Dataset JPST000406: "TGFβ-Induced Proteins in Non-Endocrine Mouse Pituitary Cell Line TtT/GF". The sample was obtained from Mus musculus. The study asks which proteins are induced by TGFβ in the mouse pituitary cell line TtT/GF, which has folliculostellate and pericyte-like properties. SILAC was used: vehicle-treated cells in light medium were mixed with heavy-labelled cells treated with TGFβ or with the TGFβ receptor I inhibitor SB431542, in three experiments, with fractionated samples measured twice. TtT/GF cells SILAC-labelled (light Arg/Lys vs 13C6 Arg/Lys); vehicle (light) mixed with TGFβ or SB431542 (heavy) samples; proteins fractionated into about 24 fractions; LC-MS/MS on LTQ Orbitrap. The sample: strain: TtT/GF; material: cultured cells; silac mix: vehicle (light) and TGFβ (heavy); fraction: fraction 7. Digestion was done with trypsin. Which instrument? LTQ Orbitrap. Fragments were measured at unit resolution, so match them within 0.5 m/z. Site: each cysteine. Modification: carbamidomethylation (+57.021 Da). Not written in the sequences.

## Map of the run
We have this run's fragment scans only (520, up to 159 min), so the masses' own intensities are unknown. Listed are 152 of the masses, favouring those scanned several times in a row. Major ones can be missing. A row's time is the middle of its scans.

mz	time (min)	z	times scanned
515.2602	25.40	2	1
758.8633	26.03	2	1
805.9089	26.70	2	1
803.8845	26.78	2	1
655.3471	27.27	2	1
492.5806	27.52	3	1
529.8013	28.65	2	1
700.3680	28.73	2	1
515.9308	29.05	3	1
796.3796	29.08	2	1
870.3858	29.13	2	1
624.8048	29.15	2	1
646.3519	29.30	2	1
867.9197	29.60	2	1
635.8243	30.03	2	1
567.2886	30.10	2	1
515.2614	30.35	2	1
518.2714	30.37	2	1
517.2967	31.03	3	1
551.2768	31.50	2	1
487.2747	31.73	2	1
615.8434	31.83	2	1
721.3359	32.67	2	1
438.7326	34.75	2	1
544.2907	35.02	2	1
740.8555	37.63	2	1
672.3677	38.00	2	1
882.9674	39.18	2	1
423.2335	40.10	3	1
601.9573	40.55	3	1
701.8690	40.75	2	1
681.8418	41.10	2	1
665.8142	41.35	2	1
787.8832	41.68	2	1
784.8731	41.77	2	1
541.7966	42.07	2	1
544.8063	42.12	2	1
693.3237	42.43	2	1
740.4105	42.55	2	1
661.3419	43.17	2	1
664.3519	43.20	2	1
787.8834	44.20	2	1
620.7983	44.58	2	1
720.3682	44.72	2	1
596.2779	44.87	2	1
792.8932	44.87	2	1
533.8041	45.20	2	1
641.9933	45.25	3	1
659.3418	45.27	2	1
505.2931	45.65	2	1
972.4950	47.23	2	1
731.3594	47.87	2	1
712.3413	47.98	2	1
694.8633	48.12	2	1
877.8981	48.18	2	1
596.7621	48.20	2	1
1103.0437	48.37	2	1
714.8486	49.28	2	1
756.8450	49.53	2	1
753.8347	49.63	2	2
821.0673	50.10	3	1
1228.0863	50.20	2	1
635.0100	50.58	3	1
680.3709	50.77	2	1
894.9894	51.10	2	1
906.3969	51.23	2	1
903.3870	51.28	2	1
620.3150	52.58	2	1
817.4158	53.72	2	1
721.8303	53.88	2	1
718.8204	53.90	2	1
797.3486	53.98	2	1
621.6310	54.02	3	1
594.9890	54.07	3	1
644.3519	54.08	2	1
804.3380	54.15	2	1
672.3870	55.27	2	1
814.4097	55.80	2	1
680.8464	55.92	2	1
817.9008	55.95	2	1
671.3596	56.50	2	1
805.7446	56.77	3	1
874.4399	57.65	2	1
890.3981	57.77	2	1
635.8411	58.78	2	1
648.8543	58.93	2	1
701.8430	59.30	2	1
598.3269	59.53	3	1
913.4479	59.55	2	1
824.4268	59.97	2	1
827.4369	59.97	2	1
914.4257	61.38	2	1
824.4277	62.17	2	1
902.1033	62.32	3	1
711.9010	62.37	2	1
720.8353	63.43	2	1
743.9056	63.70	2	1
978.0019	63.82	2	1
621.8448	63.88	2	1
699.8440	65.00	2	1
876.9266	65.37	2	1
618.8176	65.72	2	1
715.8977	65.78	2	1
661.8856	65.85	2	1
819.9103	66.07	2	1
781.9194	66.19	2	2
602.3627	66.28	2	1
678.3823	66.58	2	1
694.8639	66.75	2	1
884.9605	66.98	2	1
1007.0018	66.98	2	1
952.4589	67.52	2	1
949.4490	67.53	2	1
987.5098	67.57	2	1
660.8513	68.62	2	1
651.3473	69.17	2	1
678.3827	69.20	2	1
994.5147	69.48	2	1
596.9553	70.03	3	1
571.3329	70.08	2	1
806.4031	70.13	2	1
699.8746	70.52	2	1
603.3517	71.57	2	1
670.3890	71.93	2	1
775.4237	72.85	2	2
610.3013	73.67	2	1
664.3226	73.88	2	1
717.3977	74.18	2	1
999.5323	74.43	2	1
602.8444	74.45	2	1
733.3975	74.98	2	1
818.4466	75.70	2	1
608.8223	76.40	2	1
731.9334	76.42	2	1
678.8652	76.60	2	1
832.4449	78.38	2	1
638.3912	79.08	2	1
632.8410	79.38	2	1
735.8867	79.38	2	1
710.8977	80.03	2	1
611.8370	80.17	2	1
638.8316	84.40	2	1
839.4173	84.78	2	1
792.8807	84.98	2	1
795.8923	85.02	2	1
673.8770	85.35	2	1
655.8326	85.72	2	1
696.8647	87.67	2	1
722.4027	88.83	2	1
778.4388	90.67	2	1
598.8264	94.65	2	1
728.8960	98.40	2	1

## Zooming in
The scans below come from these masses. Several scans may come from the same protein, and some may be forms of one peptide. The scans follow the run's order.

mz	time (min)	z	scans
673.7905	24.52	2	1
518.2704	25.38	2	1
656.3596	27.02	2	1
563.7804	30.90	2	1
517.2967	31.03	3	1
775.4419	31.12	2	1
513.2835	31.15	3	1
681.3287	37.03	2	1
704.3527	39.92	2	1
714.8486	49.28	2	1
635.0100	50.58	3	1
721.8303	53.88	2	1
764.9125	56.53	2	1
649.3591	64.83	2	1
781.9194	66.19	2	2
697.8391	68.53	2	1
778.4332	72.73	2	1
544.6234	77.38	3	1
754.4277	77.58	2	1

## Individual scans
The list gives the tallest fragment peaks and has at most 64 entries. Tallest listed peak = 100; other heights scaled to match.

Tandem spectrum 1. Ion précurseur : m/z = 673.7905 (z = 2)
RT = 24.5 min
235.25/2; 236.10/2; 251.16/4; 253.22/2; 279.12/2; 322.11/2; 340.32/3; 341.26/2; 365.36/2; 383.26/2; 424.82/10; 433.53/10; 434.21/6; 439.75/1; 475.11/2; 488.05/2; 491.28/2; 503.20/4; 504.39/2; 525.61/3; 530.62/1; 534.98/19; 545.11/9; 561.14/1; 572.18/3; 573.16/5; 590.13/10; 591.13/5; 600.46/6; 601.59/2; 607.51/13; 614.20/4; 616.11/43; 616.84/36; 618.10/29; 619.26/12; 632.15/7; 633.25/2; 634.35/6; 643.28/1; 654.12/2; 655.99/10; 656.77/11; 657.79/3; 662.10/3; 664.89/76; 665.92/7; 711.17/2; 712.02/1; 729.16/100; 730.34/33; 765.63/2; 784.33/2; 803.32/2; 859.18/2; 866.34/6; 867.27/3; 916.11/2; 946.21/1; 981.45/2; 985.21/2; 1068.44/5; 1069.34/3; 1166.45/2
Suggested sequence: DYSDHPSGGSYR(+6) (confidence 0.99)
Source protein: RNA-binding motif protein, X chromosome (Rbmx, Q9WV02) (or a close relative)
Marked peaks: 279.12 is b2, 424.82 is y8-H2O^2, 433.53 is y8^2, 534.98 is y10^2, 545.11 is y5, 590.13 is a5, 614.20 is y6-H2O, 616.11 is y11^2, 618.10 is b5, 619.26 is b5 M+1, 632.15 is y6, 633.25 is y6 M+1, 664.89 is p-H2O^2, 711.17 is y7-H2O, 712.02 is y7-H2O M+1, 729.16 is y7, 730.34 is y7 M+1, 859.18 is b8, 866.34 is y8, 867.27 is y8 M+1, 916.11 is b9, 981.45 is y9, 985.21 is b10-H2O, 1068.44 is y10, 1069.34 is y10 M+1

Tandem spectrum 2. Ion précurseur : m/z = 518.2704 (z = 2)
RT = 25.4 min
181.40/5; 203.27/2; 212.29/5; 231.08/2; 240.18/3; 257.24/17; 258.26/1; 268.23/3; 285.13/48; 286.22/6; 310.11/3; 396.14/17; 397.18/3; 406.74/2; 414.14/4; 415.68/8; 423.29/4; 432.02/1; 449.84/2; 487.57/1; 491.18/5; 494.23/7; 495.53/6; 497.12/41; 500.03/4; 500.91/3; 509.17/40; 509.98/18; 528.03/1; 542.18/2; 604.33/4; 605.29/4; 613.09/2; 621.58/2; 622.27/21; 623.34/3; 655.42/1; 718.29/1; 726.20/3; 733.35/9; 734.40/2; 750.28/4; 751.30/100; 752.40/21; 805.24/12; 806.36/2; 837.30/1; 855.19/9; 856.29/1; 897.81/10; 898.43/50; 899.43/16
Suggested sequence: HFEQAIER(+6) (confidence 0.99)
Source protein: Mitochondrial inner membrane m-AAA protease component AFG3L1 (Afg3l1, Q920A7) (or a close relative)
Marked peaks: 285.13 is b2, 310.11 is y2, 396.14 is b3-H2O, 397.18 is b3-H2O M+1, 414.14 is b3, 423.29 is y3, 494.23 is y4, 509.17 is p-H2O^2, 542.18 is b4, 604.33 is y5-H2O, 605.29 is y5-NH3, 622.27 is y5, 623.34 is y5 M+1, 726.20 is b6, 733.35 is y6-H2O, 751.30 is y6, 752.40 is y6 M+1, 837.30 is b7-H2O, 898.43 is y7, 899.43 is y7 M+1

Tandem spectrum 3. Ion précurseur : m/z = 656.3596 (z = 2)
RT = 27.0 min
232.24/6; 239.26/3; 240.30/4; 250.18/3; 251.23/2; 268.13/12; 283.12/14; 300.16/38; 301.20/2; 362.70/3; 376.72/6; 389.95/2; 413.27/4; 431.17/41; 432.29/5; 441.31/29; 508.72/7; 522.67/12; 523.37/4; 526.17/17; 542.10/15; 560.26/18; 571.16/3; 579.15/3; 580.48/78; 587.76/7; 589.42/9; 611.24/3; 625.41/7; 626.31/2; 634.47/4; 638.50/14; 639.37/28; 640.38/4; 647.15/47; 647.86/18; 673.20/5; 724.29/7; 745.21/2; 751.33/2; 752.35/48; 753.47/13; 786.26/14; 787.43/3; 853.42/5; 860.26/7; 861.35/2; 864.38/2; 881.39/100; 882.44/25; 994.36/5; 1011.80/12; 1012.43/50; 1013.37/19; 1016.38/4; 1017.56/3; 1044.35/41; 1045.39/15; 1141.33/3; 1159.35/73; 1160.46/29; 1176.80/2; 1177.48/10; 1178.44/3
Suggested sequence: HR(+6)PELIEYDK(+6) (confidence 0.99)
Source protein: Alpha-actinin-4 (Actn4, P57780)
Marked peaks: 250.18 is y2-H2O, 268.13 is y2, 283.12 is b2-NH3, 300.16 is b2, 431.17 is y3, 432.29 is y3 M+1, 441.31 is b7^2, 522.67 is b8^2, 526.17 is b4, 542.10 is y4-H2O, 560.26 is y4, 580.48 is b9^2, 587.76 is y9^2, 611.24 is a5, 639.37 is b5, 640.38 is b5 M+1, 647.15 is p-H2O^2, 673.20 is y5, 752.35 is b6, 753.47 is b6 M+1, 786.26 is y6, 787.43 is y6 M+1, 853.42 is a7, 864.38 is b7-NH3, 881.39 is b7, 882.44 is b7 M+1, 994.36 is y8-H2O, 1012.43 is y8, 1013.37 is y8 M+1, 1044.35 is b8, 1045.39 is b8 M+1, 1141.33 is b9-H2O, 1159.35 is b9, 1160.46 is b9 M+1

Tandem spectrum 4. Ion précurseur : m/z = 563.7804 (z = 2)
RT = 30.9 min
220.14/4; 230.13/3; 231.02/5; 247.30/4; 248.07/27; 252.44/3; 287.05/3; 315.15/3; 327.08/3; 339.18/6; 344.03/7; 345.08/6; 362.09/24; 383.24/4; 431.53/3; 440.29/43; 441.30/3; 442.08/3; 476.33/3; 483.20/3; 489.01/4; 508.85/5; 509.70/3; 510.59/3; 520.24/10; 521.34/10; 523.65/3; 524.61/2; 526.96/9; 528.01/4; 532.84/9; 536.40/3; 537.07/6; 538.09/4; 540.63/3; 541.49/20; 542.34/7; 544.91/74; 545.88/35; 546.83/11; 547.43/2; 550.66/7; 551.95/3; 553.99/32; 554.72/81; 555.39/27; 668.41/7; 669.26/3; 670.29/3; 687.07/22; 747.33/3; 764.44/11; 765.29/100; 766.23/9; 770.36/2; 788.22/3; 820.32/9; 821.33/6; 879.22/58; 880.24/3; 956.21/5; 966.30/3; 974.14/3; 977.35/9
Suggested sequence: CSNPLDTSVK(+6) (confidence 0.99)
Source protein: CTP synthase 1 (Ctps1, P70698)
Marked peaks: 220.14 is a2, 230.13 is b2-H2O, 248.07 is b2, 339.18 is y3, 344.03 is b3-H2O, 362.09 is b3, 440.29 is y4, 442.08 is b4-NH3, 554.72 is p-H2O^2, 668.41 is y6, 687.07 is b6, 747.33 is y7-H2O, 765.29 is y7, 766.23 is y7 M+1, 770.36 is b7-H2O, 788.22 is b7, 879.22 is y8, 880.24 is y8 M+1

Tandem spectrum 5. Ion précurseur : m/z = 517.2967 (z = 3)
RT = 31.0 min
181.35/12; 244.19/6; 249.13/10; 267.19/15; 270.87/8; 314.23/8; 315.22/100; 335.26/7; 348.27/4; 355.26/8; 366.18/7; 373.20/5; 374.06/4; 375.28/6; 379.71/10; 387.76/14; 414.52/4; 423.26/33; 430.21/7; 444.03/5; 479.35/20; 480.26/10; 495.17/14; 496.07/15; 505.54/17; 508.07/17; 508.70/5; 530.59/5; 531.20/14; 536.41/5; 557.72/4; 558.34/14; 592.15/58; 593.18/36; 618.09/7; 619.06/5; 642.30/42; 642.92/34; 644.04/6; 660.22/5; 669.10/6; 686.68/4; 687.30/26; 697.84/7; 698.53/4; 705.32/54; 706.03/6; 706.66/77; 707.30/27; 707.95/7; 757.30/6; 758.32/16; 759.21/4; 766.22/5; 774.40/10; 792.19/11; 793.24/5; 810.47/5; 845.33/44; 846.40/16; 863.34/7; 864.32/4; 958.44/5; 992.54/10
Suggested sequence: HEVLLISAEQDK(+6)R(+6) (confidence 0.99)
Source protein: Vigilin (Hdlbp, Q8VDJ3)
Marked peaks: 249.13 is b2-H2O, 267.19 is b2, 315.22 is y2, 366.18 is b3, 379.71 is y6^2, 387.76 is b7-H2O^2, 423.26 is y7^2, 430.21 is y3, 479.35 is b4, 536.41 is y9^2, 558.34 is y4, 592.15 is b5, 642.30 is y11^2, 687.30 is y5, 705.32 is b6, 706.66 is y12^2, 758.32 is y6, 759.21 is y6 M+1, 774.40 is b7-H2O, 792.19 is b7, 793.24 is b7 M+1, 845.33 is y7, 846.40 is y7 M+1, 863.34 is b8, 864.32 is b8 M+1, 958.44 is y8, 992.54 is b9

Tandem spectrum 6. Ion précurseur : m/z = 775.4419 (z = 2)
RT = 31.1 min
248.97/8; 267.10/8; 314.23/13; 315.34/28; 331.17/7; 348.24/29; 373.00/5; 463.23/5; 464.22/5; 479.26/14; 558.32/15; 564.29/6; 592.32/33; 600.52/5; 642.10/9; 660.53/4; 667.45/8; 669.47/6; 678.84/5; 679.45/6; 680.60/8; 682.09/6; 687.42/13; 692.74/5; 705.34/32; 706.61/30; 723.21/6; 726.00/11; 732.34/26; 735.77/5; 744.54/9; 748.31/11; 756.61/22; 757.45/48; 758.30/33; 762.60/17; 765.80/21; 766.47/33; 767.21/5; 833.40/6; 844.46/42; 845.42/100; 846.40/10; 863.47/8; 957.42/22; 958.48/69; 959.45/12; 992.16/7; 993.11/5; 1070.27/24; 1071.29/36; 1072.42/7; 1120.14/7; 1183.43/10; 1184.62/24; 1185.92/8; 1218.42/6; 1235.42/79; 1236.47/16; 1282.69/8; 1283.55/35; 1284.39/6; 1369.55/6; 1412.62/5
The same neutral mass as scan 5, in a different charge state and at about the same time. Shared peaks include scan 5's b5, b6, b8, y2, y4, y5, y7 and y8.
Suggested sequence: HEVLLISAEQDK(+6)R(+6) (confidence 0.99)
Source protein: Vigilin (Hdlbp, Q8VDJ3)
Marked peaks: 248.97 is b2-H2O, 267.10 is b2, 315.34 is y2, 348.24 is b3-H2O, 479.26 is b4, 558.32 is y4, 564.29 is a5, 592.32 is b5, 669.47 is y5-H2O, 687.42 is y5, 705.34 is b6, 766.47 is p-H2O^2, 845.42 is y7, 846.40 is y7 M+1, 863.47 is b8, 958.48 is y8, 959.45 is y8 M+1, 1184.62 is y10, 1218.42 is b11-NH3, 1283.55 is y11, 1284.39 is y11 M+1, 1369.55 is b12, 1412.62 is y12

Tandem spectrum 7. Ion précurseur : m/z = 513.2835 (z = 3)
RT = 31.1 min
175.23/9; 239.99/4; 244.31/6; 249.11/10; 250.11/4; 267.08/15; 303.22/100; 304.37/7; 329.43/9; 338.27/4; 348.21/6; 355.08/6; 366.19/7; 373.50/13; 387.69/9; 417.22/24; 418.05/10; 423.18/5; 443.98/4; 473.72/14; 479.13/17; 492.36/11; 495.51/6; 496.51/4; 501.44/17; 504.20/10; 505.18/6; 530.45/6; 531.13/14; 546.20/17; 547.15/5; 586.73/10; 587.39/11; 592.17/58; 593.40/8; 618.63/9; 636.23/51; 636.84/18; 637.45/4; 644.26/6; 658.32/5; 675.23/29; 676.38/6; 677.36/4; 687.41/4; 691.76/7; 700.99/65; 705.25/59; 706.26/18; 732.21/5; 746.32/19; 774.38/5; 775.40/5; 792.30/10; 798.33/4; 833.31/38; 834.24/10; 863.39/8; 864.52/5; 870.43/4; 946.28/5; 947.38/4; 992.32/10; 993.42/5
Relative to scan 5, this peptide measures about 12.04 Da lighter. Recurring here: scan 5's b2, b3, b4, b5, b6, b7, b8 and b9. Moved by the same mass, divided by the ion's charge: scan 5's y2 to 303.22, y4 to 546.20, y5 to 675.23, y6 to 746.32, y6^2 to 373.50.
Suggested sequence: HEVLLISAEQDKR (confidence 0.99)
Source protein: Vigilin (Hdlbp, Q8VDJ3)
Marked peaks: 175.23 is y1, 239.99 is b4^2, 267.08 is b2, 303.22 is y2, 366.19 is b3, 373.50 is y6^2, 387.69 is b7-H2O^2, 417.22 is y7^2, 473.72 is y8^2, 479.13 is b4, 530.45 is y9^2, 546.20 is y4, 547.15 is y4 M+1, 586.73 is y10^2, 592.17 is b5, 618.63 is b11^2, 636.23 is y11^2, 675.23 is y5, 676.38 is y5 M+1, 700.99 is y12^2, 705.25 is b6, 706.26 is b6 M+1, 746.32 is y6, 774.38 is b7-H2O, 792.30 is b7, 833.31 is y7, 834.24 is y7 M+1, 863.39 is b8, 864.52 is b8 M+1, 946.28 is y8, 947.38 is y8 M+1, 992.32 is b9, 993.42 is b9 M+1

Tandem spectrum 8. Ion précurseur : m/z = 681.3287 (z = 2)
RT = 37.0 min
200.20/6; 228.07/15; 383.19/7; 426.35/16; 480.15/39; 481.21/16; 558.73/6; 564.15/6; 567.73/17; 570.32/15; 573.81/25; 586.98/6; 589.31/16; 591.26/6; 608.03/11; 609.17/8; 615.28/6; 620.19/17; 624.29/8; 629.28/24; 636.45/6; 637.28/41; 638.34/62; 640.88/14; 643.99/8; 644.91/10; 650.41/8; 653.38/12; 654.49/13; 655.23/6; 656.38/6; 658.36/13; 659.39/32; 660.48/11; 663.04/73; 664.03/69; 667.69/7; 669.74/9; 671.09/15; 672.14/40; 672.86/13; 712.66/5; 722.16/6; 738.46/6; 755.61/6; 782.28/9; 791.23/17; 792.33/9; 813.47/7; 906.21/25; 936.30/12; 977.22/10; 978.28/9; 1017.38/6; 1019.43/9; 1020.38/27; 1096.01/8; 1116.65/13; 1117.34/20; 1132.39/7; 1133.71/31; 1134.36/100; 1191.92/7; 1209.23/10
Suggested sequence: NINNDTTYCIK(+6) (confidence 0.99)
Source protein: Endoribonuclease LACTB2 (Lactb2, Q99KR3)
Marked peaks: 200.20 is a2, 228.07 is b2, 426.35 is y3, 558.73 is y9-H2O^2, 567.73 is y9^2, 589.31 is y4, 615.28 is y10-H2O^2, 624.29 is y10^2, 655.23 is b6-NH3, 791.23 is y6, 792.33 is y6 M+1, 906.21 is y7, 936.30 is b8, 1020.38 is y8, 1117.34 is y9-NH3, 1134.36 is y9, 1209.23 is b10

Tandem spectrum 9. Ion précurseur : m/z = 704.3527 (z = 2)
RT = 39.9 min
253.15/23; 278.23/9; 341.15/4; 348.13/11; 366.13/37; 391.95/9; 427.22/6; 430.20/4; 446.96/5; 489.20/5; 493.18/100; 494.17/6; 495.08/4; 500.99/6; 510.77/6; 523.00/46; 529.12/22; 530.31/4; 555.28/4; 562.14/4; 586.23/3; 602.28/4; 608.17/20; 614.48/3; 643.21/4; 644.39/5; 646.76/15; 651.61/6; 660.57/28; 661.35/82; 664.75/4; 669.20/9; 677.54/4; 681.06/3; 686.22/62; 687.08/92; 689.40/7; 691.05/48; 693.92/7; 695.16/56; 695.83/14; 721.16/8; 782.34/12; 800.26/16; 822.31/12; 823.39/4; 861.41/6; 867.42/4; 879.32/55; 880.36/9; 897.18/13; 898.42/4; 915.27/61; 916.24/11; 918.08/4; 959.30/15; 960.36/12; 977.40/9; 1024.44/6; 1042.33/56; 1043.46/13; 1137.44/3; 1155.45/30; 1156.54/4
Suggested sequence: DHLYGTLDPNTR(+6) (confidence 0.99)
Source protein: Cytoplasmic dynein 1 heavy chain 1 (Dync1h1, Q9JHU4)
Marked peaks: 253.15 is b2, 348.13 is b3-H2O, 366.13 is b3, 493.18 is y4, 494.17 is y4 M+1, 529.12 is b4, 530.31 is b4 M+1, 586.23 is b5, 608.17 is y5, 646.76 is y11^2, 669.20 is b6-H2O, 687.08 is b6, 695.16 is p-H2O^2, 721.16 is y6, 782.34 is b7-H2O, 800.26 is b7, 822.31 is y7, 823.39 is y7 M+1, 861.41 is y8-H2O, 879.32 is y8, 880.36 is y8 M+1, 915.27 is b8, 916.24 is b8 M+1, 1024.44 is y9-H2O, 1042.33 is y9, 1043.46 is y9 M+1, 1137.44 is y10-H2O, 1155.45 is y10, 1156.54 is y10 M+1

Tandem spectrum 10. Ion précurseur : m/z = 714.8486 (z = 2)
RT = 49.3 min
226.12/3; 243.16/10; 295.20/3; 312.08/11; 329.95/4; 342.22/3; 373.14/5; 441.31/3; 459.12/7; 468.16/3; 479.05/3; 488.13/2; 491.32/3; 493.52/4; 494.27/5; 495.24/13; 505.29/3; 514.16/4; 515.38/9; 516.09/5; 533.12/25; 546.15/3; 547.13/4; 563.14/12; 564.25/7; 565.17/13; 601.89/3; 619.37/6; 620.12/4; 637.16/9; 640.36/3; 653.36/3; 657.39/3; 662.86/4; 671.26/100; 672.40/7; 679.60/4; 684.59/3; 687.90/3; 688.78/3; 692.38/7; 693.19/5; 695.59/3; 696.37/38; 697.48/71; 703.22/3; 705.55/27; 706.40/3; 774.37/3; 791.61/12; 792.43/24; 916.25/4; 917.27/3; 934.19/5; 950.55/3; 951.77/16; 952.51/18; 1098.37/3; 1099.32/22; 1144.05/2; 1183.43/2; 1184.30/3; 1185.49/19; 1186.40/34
Suggested sequence: NQSFCPTVNLDK(+6) (confidence 0.99)
Source protein: Large ribosomal subunit protein uL15 (Rpl27a, P14115)
Marked peaks: 226.12 is b2-NH3, 243.16 is b2, 312.08 is b3-H2O, 329.95 is b3, 459.12 is b4-H2O, 495.24 is y4, 620.12 is b5-NH3, 637.16 is b5, 705.55 is p-H2O^2, 774.37 is y7-H2O, 792.43 is y7, 916.25 is b8-H2O, 952.51 is y8, 1099.32 is y9, 1186.40 is y10

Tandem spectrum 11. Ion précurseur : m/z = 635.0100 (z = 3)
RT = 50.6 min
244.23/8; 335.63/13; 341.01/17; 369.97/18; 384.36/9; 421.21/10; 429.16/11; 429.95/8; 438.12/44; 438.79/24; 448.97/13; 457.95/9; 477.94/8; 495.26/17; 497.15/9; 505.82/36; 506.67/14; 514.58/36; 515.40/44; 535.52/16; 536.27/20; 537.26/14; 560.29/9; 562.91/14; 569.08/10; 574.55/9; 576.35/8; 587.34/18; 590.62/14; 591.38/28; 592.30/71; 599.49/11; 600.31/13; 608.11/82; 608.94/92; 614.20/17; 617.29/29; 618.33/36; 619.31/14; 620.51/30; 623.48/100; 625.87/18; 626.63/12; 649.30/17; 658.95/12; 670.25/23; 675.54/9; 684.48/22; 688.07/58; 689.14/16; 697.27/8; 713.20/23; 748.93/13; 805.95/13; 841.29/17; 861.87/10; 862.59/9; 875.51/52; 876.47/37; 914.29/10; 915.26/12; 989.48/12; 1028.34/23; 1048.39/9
Suggested sequence: HHLGAATPENPEIELLR(+6) (confidence 0.99)
Source protein: c-Myc-binding protein (Mycbp, Q9EQS3)
Marked peaks: 438.12 is y7^2, 457.95 is b9^2, 495.26 is y8^2, 505.82 is b10-H2O^2, 514.58 is b10^2, 536.27 is y4, 587.34 is b6, 608.11 is y10^2, 649.30 is y5, 658.95 is y11^2, 670.25 is b7-H2O, 684.48 is b13^2, 688.07 is b7, 689.14 is b7 M+1, 748.93 is b14^2, 861.87 is b16^2, 875.51 is y7, 876.47 is y7 M+1, 914.29 is b9, 989.48 is y8, 1028.34 is b10

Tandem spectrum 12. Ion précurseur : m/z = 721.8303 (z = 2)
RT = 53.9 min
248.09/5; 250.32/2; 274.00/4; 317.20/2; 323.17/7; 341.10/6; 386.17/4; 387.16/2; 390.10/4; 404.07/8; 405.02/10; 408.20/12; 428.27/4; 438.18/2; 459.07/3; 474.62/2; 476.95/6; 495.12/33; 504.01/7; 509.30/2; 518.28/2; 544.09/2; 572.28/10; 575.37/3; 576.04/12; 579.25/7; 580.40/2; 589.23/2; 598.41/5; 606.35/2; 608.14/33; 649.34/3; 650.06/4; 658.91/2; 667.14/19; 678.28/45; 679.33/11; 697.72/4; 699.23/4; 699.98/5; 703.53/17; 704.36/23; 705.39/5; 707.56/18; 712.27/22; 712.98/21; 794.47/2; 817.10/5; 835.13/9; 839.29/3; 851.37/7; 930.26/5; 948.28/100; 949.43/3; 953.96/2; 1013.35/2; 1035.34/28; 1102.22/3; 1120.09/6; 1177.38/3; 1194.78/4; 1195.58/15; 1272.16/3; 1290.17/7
Suggested sequence: CSCSPGWIGDGIK(+6) (confidence 0.99)
Source protein: Fibrillin-1 (Fbn1, Q61554)
Marked peaks: 323.17 is y3, 390.10 is b3-H2O, 408.20 is b3, 438.18 is y4, 476.95 is b4-H2O, 495.12 is y5 or b4, 598.41 is y11^2, 608.14 is y6, 712.98 is p-H2O^2, 794.47 is y7, 817.10 is b7-H2O, 835.13 is b7, 851.37 is y8, 948.28 is y9 or b8, 1035.34 is y10, 1102.22 is b10-H2O, 1195.58 is y11

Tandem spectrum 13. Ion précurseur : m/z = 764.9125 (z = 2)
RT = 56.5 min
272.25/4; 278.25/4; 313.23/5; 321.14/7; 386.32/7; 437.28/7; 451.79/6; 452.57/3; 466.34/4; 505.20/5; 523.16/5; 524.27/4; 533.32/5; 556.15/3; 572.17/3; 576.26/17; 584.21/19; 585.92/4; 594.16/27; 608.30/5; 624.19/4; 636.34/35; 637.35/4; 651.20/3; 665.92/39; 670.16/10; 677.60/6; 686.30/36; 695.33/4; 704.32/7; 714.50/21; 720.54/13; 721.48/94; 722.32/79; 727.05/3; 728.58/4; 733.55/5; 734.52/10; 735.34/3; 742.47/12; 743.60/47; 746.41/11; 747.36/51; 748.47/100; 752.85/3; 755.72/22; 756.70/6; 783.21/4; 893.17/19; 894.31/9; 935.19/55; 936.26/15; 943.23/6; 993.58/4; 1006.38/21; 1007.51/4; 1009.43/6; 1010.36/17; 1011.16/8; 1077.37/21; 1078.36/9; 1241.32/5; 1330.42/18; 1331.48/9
Suggested sequence: TPPGVAAPSDPLLCK(+6) (confidence 0.99)
Source protein: RNA-binding motif, single-stranded-interacting protein 2 (Rbms2, Q8VC70)
Marked peaks: 313.23 is y2, 505.20 is b6-H2O, 523.16 is b6, 576.26 is b7-H2O, 594.16 is b7, 636.34 is y5, 637.35 is y5 M+1, 665.92 is y13^2, 714.50 is y14^2, 755.72 is p-H2O^2, 893.17 is b10, 894.31 is b10 M+1, 935.19 is y8, 936.26 is y8 M+1, 1006.38 is y9, 1007.51 is y9 M+1, 1077.37 is y10, 1078.36 is y10 M+1, 1330.42 is y13, 1331.48 is y13 M+1

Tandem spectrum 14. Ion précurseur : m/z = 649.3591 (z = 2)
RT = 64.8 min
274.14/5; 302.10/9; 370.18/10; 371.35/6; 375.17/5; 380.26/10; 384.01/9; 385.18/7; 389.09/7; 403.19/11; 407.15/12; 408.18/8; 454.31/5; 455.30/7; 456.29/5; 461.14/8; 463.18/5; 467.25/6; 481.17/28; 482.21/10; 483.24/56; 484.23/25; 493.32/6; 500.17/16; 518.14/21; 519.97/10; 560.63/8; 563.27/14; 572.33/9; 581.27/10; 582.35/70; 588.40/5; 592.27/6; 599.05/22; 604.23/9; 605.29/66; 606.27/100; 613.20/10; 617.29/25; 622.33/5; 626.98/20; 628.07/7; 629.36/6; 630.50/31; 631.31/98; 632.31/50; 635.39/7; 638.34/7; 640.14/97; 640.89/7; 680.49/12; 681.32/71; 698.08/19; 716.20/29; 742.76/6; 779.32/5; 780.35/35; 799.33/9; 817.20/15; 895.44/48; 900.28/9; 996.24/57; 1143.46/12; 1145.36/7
Suggested sequence: GPFTDVVTTNLK(+6) (confidence 0.99)
Source protein: Vesicle-associated membrane protein-associated protein A (Vapa, Q9WV55) (or a close relative)
Marked peaks: 274.14 is a3, 302.10 is b3, 375.17 is a4, 380.26 is y3, 403.19 is b4, 463.18 is y4-H2O, 481.17 is y4, 482.21 is y4 M+1, 500.17 is b5-H2O, 518.14 is b5, 572.33 is y10^2, 582.35 is y5, 617.29 is b6, 640.14 is p-H2O^2, 681.32 is y6, 716.20 is b7, 780.35 is y7, 799.33 is b8-H2O, 817.20 is b8, 895.44 is y8, 900.28 is b9-H2O, 1143.46 is y10, 1145.36 is b11

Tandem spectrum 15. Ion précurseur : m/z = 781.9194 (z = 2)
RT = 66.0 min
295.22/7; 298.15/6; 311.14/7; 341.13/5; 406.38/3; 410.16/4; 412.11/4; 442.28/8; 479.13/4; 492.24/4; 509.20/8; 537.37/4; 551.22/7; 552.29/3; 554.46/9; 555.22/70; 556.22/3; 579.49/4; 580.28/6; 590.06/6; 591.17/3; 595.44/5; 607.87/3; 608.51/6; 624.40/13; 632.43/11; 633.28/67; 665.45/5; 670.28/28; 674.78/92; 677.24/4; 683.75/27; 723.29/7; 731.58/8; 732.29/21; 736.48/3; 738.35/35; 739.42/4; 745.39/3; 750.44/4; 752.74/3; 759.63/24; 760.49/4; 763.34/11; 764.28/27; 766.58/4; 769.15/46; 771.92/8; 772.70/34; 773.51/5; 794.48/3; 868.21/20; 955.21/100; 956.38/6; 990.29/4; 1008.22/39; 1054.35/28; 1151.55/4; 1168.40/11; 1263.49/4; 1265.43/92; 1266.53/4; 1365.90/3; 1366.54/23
Suggested sequence: VPTPNVSVVDLTCR(+6) (confidence 0.99)
Source protein: Glyceraldehyde-3-phosphate dehydrogenase (Gapdh, P16858) (or a close relative)
Marked peaks: 298.15 is b3, 341.13 is y2, 442.28 is y3, 492.24 is b5-NH3, 509.20 is b5, 555.22 is y4, 556.22 is y4 M+1, 580.28 is a6, 590.06 is b6-H2O, 624.40 is y11-H2O^2, 633.28 is y11^2, 670.28 is y5, 674.78 is y12-H2O^2, 677.24 is b7-H2O, 683.75 is y12^2, 732.29 is y13^2, 769.15 is y6, 772.70 is p-H2O^2, 868.21 is y7, 955.21 is y8, 956.38 is y8 M+1, 990.29 is b10-H2O, 1008.22 is b10, 1054.35 is y9, 1168.40 is y10, 1265.43 is y11, 1266.53 is y11 M+1, 1366.54 is y12

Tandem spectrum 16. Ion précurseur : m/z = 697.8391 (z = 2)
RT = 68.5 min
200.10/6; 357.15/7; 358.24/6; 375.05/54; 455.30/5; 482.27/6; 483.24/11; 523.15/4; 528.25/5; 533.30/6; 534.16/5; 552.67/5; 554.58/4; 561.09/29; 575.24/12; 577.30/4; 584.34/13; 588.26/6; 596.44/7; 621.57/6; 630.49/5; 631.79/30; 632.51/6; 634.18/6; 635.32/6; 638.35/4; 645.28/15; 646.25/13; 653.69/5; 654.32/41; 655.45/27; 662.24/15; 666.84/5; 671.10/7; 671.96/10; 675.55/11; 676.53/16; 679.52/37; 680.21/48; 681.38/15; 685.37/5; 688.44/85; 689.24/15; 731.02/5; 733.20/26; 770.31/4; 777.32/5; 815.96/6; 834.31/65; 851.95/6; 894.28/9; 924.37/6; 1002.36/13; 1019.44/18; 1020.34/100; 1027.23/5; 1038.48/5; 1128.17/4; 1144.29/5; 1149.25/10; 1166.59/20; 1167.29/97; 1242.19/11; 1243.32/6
Suggested sequence: NLFWTSYDTNK(+6) (confidence 0.99)
Source protein: Prolow-density lipoprotein receptor-related protein 1 (Lrp1, Q91ZX7)
Marked peaks: 200.10 is a2, 357.15 is b3-H2O, 375.05 is b3, 483.24 is y4, 533.30 is a4, 561.09 is b4, 575.24 is y9-H2O^2, 584.34 is y9^2, 631.79 is y10-H2O^2, 634.18 is a5, 662.24 is b5, 688.44 is p-H2O^2, 733.20 is y6, 834.31 is y7, 894.28 is b7-H2O, 1002.36 is y8-H2O, 1020.34 is y8, 1027.23 is b8, 1167.29 is y9

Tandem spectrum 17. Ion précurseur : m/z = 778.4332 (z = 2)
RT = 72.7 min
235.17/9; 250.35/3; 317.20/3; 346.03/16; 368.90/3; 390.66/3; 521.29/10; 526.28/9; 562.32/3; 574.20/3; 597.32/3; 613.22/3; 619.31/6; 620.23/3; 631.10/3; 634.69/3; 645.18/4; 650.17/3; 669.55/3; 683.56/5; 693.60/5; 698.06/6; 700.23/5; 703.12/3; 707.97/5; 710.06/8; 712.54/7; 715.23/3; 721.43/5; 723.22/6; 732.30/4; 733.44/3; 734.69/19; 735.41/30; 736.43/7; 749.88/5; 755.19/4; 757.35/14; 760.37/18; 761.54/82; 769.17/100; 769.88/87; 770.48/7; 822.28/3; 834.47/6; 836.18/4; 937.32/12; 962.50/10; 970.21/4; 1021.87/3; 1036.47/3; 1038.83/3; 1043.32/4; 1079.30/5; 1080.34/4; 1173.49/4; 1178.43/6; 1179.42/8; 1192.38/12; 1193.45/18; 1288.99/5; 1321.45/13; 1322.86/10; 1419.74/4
Suggested sequence: HPELFEALGIAQPK(+6) (confidence 0.99)
Source protein: 26S proteasome regulatory subunit 8 (Psmc5, P62196)
Marked peaks: 235.17 is b2, 346.03 is b3-H2O, 562.32 is y5, 619.31 is y6, 710.06 is y13^2, 715.23 is y7-NH3, 732.30 is y7, 735.41 is b6-H2O, 736.43 is b6-H2O M+1, 769.17 is p-H2O^2, 937.32 is b8, 1178.43 is b11, 1192.38 is y11, 1321.45 is y12

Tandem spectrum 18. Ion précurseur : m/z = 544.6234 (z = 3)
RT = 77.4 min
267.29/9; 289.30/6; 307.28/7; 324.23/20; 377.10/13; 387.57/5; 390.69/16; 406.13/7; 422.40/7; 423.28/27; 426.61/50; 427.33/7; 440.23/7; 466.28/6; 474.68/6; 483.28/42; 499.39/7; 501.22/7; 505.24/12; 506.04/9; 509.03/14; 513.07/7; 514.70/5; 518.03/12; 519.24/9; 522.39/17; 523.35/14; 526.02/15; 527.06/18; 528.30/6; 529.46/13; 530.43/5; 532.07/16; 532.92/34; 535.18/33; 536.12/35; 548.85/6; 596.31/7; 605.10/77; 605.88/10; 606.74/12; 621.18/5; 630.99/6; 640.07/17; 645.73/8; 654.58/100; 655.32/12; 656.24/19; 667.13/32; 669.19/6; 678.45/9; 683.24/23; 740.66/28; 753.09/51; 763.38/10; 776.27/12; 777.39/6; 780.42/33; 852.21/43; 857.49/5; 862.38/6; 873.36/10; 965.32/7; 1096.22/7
Suggested sequence: DHADSNIVIMLVGNK(+6) (confidence 0.99)
Source protein: Ras-related protein Rab-11B (Rab11b, P46638) (or a close relative)
Marked peaks: 324.23 is y3, 377.10 is b7^2, 390.69 is y7^2, 406.13 is y4-NH3, 423.28 is y4, 426.61 is b8^2, 440.23 is y8^2, 483.28 is b9^2, 526.02 is b5, 536.12 is y5, 548.85 is b10^2, 596.31 is b11-H2O^2, 605.10 is b11^2, 640.07 is b6, 645.73 is b12-H2O^2 or y12-H2O^2, 654.58 is y12^2 or b12^2, 667.13 is y6, 683.24 is b13^2, 740.66 is b14^2, 753.09 is b7, 780.42 is y7, 852.21 is b8, 862.38 is y8-NH3, 965.32 is b9, 1096.22 is b10

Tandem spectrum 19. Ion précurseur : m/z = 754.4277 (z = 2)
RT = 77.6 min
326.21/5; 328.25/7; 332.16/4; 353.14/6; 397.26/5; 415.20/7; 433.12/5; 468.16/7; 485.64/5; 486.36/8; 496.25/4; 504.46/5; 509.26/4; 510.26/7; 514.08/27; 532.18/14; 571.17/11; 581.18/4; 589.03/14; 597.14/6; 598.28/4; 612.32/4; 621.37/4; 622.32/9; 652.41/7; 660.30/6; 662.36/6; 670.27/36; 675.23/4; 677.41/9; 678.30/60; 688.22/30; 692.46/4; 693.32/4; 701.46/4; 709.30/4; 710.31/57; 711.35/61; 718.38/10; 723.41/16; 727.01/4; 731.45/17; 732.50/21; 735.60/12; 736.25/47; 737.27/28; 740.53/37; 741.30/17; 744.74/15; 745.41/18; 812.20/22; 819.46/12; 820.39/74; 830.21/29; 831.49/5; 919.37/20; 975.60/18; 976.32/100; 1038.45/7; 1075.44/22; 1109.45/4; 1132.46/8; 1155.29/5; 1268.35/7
Suggested sequence: SPFTVGVAAPLDLSK(+6) (confidence 0.99)
Source protein: Filamin-B (Flnb, Q80X90)
Marked peaks: 332.16 is b3, 353.14 is y3, 415.20 is b4-H2O, 433.12 is b4, 468.16 is y4, 514.08 is b5-H2O, 532.18 is b5, 571.17 is b6-H2O, 581.18 is y5, 589.03 is b6, 662.36 is y13^2, 670.27 is b7-H2O, 678.30 is y6, 688.22 is b7, 711.35 is y14^2, 745.41 is p-H2O^2, 812.20 is b9-H2O, 820.39 is y8, 830.21 is b9, 919.37 is y9, 976.32 is y10, 1075.44 is y11, 1155.29 is b12, 1268.35 is b13

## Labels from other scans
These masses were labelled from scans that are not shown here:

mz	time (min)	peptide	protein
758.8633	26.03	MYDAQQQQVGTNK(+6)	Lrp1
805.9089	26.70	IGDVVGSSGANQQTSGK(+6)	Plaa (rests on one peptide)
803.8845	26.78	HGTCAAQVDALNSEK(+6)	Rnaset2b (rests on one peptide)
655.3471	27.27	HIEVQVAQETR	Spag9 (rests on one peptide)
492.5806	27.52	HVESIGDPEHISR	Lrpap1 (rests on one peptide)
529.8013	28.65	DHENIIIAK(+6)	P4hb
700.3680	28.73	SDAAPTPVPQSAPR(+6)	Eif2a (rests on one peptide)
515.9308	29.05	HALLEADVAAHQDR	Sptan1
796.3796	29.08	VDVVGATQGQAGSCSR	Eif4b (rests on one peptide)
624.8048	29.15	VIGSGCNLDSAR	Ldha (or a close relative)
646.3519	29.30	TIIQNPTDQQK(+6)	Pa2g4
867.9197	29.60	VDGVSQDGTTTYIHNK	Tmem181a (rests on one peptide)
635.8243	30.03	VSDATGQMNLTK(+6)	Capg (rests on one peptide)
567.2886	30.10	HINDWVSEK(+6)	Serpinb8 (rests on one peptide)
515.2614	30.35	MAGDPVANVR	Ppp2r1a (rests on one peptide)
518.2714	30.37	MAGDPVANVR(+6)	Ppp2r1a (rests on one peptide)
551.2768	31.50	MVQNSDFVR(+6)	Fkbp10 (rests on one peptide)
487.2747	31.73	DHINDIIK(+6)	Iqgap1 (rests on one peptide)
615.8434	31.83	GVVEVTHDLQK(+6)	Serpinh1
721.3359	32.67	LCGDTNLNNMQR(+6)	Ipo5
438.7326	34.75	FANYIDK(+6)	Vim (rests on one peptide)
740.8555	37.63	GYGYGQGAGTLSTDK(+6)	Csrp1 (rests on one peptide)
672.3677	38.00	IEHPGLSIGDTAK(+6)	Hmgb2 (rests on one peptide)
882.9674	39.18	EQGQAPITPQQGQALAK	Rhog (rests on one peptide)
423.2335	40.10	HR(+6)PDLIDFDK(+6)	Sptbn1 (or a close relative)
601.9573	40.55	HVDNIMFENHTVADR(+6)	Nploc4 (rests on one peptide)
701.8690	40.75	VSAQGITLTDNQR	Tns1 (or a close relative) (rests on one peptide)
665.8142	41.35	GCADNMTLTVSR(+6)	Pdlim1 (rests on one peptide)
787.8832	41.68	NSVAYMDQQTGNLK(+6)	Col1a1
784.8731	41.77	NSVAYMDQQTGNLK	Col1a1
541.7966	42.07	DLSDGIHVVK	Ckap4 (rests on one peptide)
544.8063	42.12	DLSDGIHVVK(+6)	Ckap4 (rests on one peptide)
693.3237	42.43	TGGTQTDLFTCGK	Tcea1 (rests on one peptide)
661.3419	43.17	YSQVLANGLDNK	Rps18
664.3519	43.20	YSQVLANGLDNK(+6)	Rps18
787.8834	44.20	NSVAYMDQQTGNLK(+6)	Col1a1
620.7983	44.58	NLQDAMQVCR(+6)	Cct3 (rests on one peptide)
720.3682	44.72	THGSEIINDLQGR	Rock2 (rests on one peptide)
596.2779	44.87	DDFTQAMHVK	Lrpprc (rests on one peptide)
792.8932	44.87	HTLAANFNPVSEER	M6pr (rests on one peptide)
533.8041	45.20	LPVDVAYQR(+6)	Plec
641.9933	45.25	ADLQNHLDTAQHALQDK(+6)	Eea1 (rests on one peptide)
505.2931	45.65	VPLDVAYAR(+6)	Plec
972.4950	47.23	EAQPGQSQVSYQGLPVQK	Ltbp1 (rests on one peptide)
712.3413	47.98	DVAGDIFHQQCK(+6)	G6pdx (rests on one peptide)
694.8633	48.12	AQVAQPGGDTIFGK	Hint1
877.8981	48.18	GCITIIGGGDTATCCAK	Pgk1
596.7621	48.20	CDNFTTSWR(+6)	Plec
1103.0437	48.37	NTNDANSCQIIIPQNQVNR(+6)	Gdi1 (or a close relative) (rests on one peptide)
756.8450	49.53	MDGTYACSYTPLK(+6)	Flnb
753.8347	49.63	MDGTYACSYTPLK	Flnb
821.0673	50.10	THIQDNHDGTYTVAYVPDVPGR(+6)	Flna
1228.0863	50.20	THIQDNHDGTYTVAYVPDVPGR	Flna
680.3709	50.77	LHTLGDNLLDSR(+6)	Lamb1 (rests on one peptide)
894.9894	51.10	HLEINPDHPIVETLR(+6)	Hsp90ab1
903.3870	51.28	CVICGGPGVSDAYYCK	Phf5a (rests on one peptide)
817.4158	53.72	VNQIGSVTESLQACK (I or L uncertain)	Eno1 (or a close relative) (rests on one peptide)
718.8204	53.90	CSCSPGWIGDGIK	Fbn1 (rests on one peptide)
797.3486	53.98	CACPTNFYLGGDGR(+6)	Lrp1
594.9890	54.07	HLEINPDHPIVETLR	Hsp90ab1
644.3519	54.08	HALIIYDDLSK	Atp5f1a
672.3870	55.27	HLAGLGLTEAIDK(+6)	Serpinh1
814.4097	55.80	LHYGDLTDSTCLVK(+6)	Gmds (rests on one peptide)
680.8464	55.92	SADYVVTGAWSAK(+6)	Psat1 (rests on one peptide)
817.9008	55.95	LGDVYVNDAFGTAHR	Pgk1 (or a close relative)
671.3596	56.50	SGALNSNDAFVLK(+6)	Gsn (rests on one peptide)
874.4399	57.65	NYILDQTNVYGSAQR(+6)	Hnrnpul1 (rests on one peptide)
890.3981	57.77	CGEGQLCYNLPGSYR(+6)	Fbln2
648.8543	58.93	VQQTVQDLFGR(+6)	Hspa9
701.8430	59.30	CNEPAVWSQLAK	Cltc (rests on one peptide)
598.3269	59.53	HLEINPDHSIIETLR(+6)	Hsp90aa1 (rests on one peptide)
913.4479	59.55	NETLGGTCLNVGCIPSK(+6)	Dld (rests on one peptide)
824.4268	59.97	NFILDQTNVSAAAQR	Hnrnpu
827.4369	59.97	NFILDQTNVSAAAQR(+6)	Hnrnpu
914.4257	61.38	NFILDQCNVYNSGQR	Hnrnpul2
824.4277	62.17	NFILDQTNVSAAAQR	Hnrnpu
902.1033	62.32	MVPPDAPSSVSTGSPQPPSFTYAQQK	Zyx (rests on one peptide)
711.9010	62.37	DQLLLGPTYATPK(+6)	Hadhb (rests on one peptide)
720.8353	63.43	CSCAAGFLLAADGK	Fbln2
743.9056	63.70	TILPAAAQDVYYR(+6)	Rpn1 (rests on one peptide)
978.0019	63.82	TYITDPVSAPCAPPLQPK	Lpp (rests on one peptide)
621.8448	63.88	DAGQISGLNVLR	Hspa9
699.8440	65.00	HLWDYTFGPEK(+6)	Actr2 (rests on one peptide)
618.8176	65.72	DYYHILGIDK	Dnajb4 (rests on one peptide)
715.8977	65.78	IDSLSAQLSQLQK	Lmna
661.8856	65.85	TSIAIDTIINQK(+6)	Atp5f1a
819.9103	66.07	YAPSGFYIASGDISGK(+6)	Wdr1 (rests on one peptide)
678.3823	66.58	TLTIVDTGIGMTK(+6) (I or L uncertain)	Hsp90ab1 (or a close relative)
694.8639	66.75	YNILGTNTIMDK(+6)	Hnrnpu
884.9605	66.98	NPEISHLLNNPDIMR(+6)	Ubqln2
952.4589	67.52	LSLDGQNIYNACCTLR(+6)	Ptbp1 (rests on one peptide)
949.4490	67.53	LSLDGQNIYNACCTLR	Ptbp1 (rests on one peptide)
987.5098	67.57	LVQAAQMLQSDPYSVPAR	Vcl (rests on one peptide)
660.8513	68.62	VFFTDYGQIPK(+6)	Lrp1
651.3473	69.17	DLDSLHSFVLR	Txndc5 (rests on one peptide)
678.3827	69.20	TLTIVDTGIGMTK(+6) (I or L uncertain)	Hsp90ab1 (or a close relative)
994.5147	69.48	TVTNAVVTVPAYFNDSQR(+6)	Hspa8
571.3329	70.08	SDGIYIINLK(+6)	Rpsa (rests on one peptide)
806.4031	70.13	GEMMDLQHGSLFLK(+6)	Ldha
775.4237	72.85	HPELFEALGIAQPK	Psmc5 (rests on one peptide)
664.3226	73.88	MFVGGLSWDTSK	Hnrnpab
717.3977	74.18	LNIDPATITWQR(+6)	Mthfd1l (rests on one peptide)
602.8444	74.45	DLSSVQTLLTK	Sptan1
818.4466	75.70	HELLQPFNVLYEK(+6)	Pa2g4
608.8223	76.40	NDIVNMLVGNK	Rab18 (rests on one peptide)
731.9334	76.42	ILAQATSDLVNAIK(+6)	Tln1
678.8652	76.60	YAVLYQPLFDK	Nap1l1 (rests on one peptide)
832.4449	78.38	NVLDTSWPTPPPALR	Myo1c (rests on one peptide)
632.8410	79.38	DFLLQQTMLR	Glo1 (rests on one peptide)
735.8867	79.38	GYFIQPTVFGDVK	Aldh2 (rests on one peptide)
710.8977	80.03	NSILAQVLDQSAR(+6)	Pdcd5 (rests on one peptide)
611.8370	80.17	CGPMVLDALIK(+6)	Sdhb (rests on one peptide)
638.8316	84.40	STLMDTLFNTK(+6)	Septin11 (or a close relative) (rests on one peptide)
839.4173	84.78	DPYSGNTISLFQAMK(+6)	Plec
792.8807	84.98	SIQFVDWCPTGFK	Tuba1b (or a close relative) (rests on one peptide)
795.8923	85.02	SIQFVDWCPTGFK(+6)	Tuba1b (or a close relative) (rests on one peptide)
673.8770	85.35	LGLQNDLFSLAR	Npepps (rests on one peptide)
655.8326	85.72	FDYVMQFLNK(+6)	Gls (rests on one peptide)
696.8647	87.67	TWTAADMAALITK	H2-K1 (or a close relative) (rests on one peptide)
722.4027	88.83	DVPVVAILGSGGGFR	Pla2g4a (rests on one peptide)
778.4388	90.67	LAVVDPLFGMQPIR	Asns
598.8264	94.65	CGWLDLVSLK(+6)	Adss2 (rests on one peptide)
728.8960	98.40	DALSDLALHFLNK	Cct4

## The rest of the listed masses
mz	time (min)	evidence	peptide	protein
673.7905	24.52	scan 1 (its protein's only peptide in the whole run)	DYSDHPSGGSYR(+6)	Rbmx (or a close relative) (rests on one peptide)
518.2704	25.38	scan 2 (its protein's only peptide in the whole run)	HFEQAIER(+6)	Afg3l1 (or a close relative) (rests on one peptide)
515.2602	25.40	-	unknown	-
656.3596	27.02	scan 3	HR(+6)PELIEYDK(+6)	Actn4
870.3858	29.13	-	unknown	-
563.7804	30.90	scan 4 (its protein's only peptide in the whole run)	CSNPLDTSVK(+6)	Ctps1 (rests on one peptide)
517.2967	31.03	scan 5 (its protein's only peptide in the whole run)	HEVLLISAEQDK(+6)R(+6)	Hdlbp (rests on one peptide)
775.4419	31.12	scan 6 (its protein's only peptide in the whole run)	HEVLLISAEQDK(+6)R(+6)	Hdlbp (rests on one peptide)
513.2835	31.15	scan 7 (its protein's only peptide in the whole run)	HEVLLISAEQDKR	Hdlbp (rests on one peptide)
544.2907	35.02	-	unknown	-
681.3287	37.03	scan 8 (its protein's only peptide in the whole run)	NINNDTTYCIK(+6)	Lactb2 (rests on one peptide)
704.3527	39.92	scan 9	DHLYGTLDPNTR(+6)	Dync1h1
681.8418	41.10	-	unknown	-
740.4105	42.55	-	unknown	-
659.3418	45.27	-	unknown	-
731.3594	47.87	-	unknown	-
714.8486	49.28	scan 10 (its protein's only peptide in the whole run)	NQSFCPTVNLDK(+6)	Rpl27a (rests on one peptide)
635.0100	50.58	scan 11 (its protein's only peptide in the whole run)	HHLGAATPENPEIELLR(+6)	Mycbp (rests on one peptide)
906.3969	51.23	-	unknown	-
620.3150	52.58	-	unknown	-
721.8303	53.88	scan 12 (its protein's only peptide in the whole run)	CSCSPGWIGDGIK(+6)	Fbn1 (rests on one peptide)
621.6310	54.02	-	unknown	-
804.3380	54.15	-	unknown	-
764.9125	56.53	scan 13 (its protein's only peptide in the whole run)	TPPGVAAPSDPLLCK(+6)	Rbms2 (rests on one peptide)
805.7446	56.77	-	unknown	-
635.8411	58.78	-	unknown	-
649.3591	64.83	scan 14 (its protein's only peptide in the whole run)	GPFTDVVTTNLK(+6)	Vapa (or a close relative) (rests on one peptide)
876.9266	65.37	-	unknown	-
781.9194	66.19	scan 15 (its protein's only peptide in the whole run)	VPTPNVSVVDLTCR(+6)	Gapdh (or a close relative) (rests on one peptide)
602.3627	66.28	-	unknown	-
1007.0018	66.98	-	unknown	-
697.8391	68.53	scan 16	NLFWTSYDTNK(+6)	Lrp1
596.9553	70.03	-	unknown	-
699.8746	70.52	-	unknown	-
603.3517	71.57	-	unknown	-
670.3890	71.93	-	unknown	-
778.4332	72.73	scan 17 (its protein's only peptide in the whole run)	HPELFEALGIAQPK(+6)	Psmc5 (rests on one peptide)
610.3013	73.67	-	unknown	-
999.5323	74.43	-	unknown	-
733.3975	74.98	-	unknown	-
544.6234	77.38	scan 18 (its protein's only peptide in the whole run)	DHADSNIVIMLVGNK(+6)	Rab11b (or a close relative) (rests on one peptide)
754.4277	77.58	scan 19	SPFTVGVAAPLDLSK(+6)	Flnb
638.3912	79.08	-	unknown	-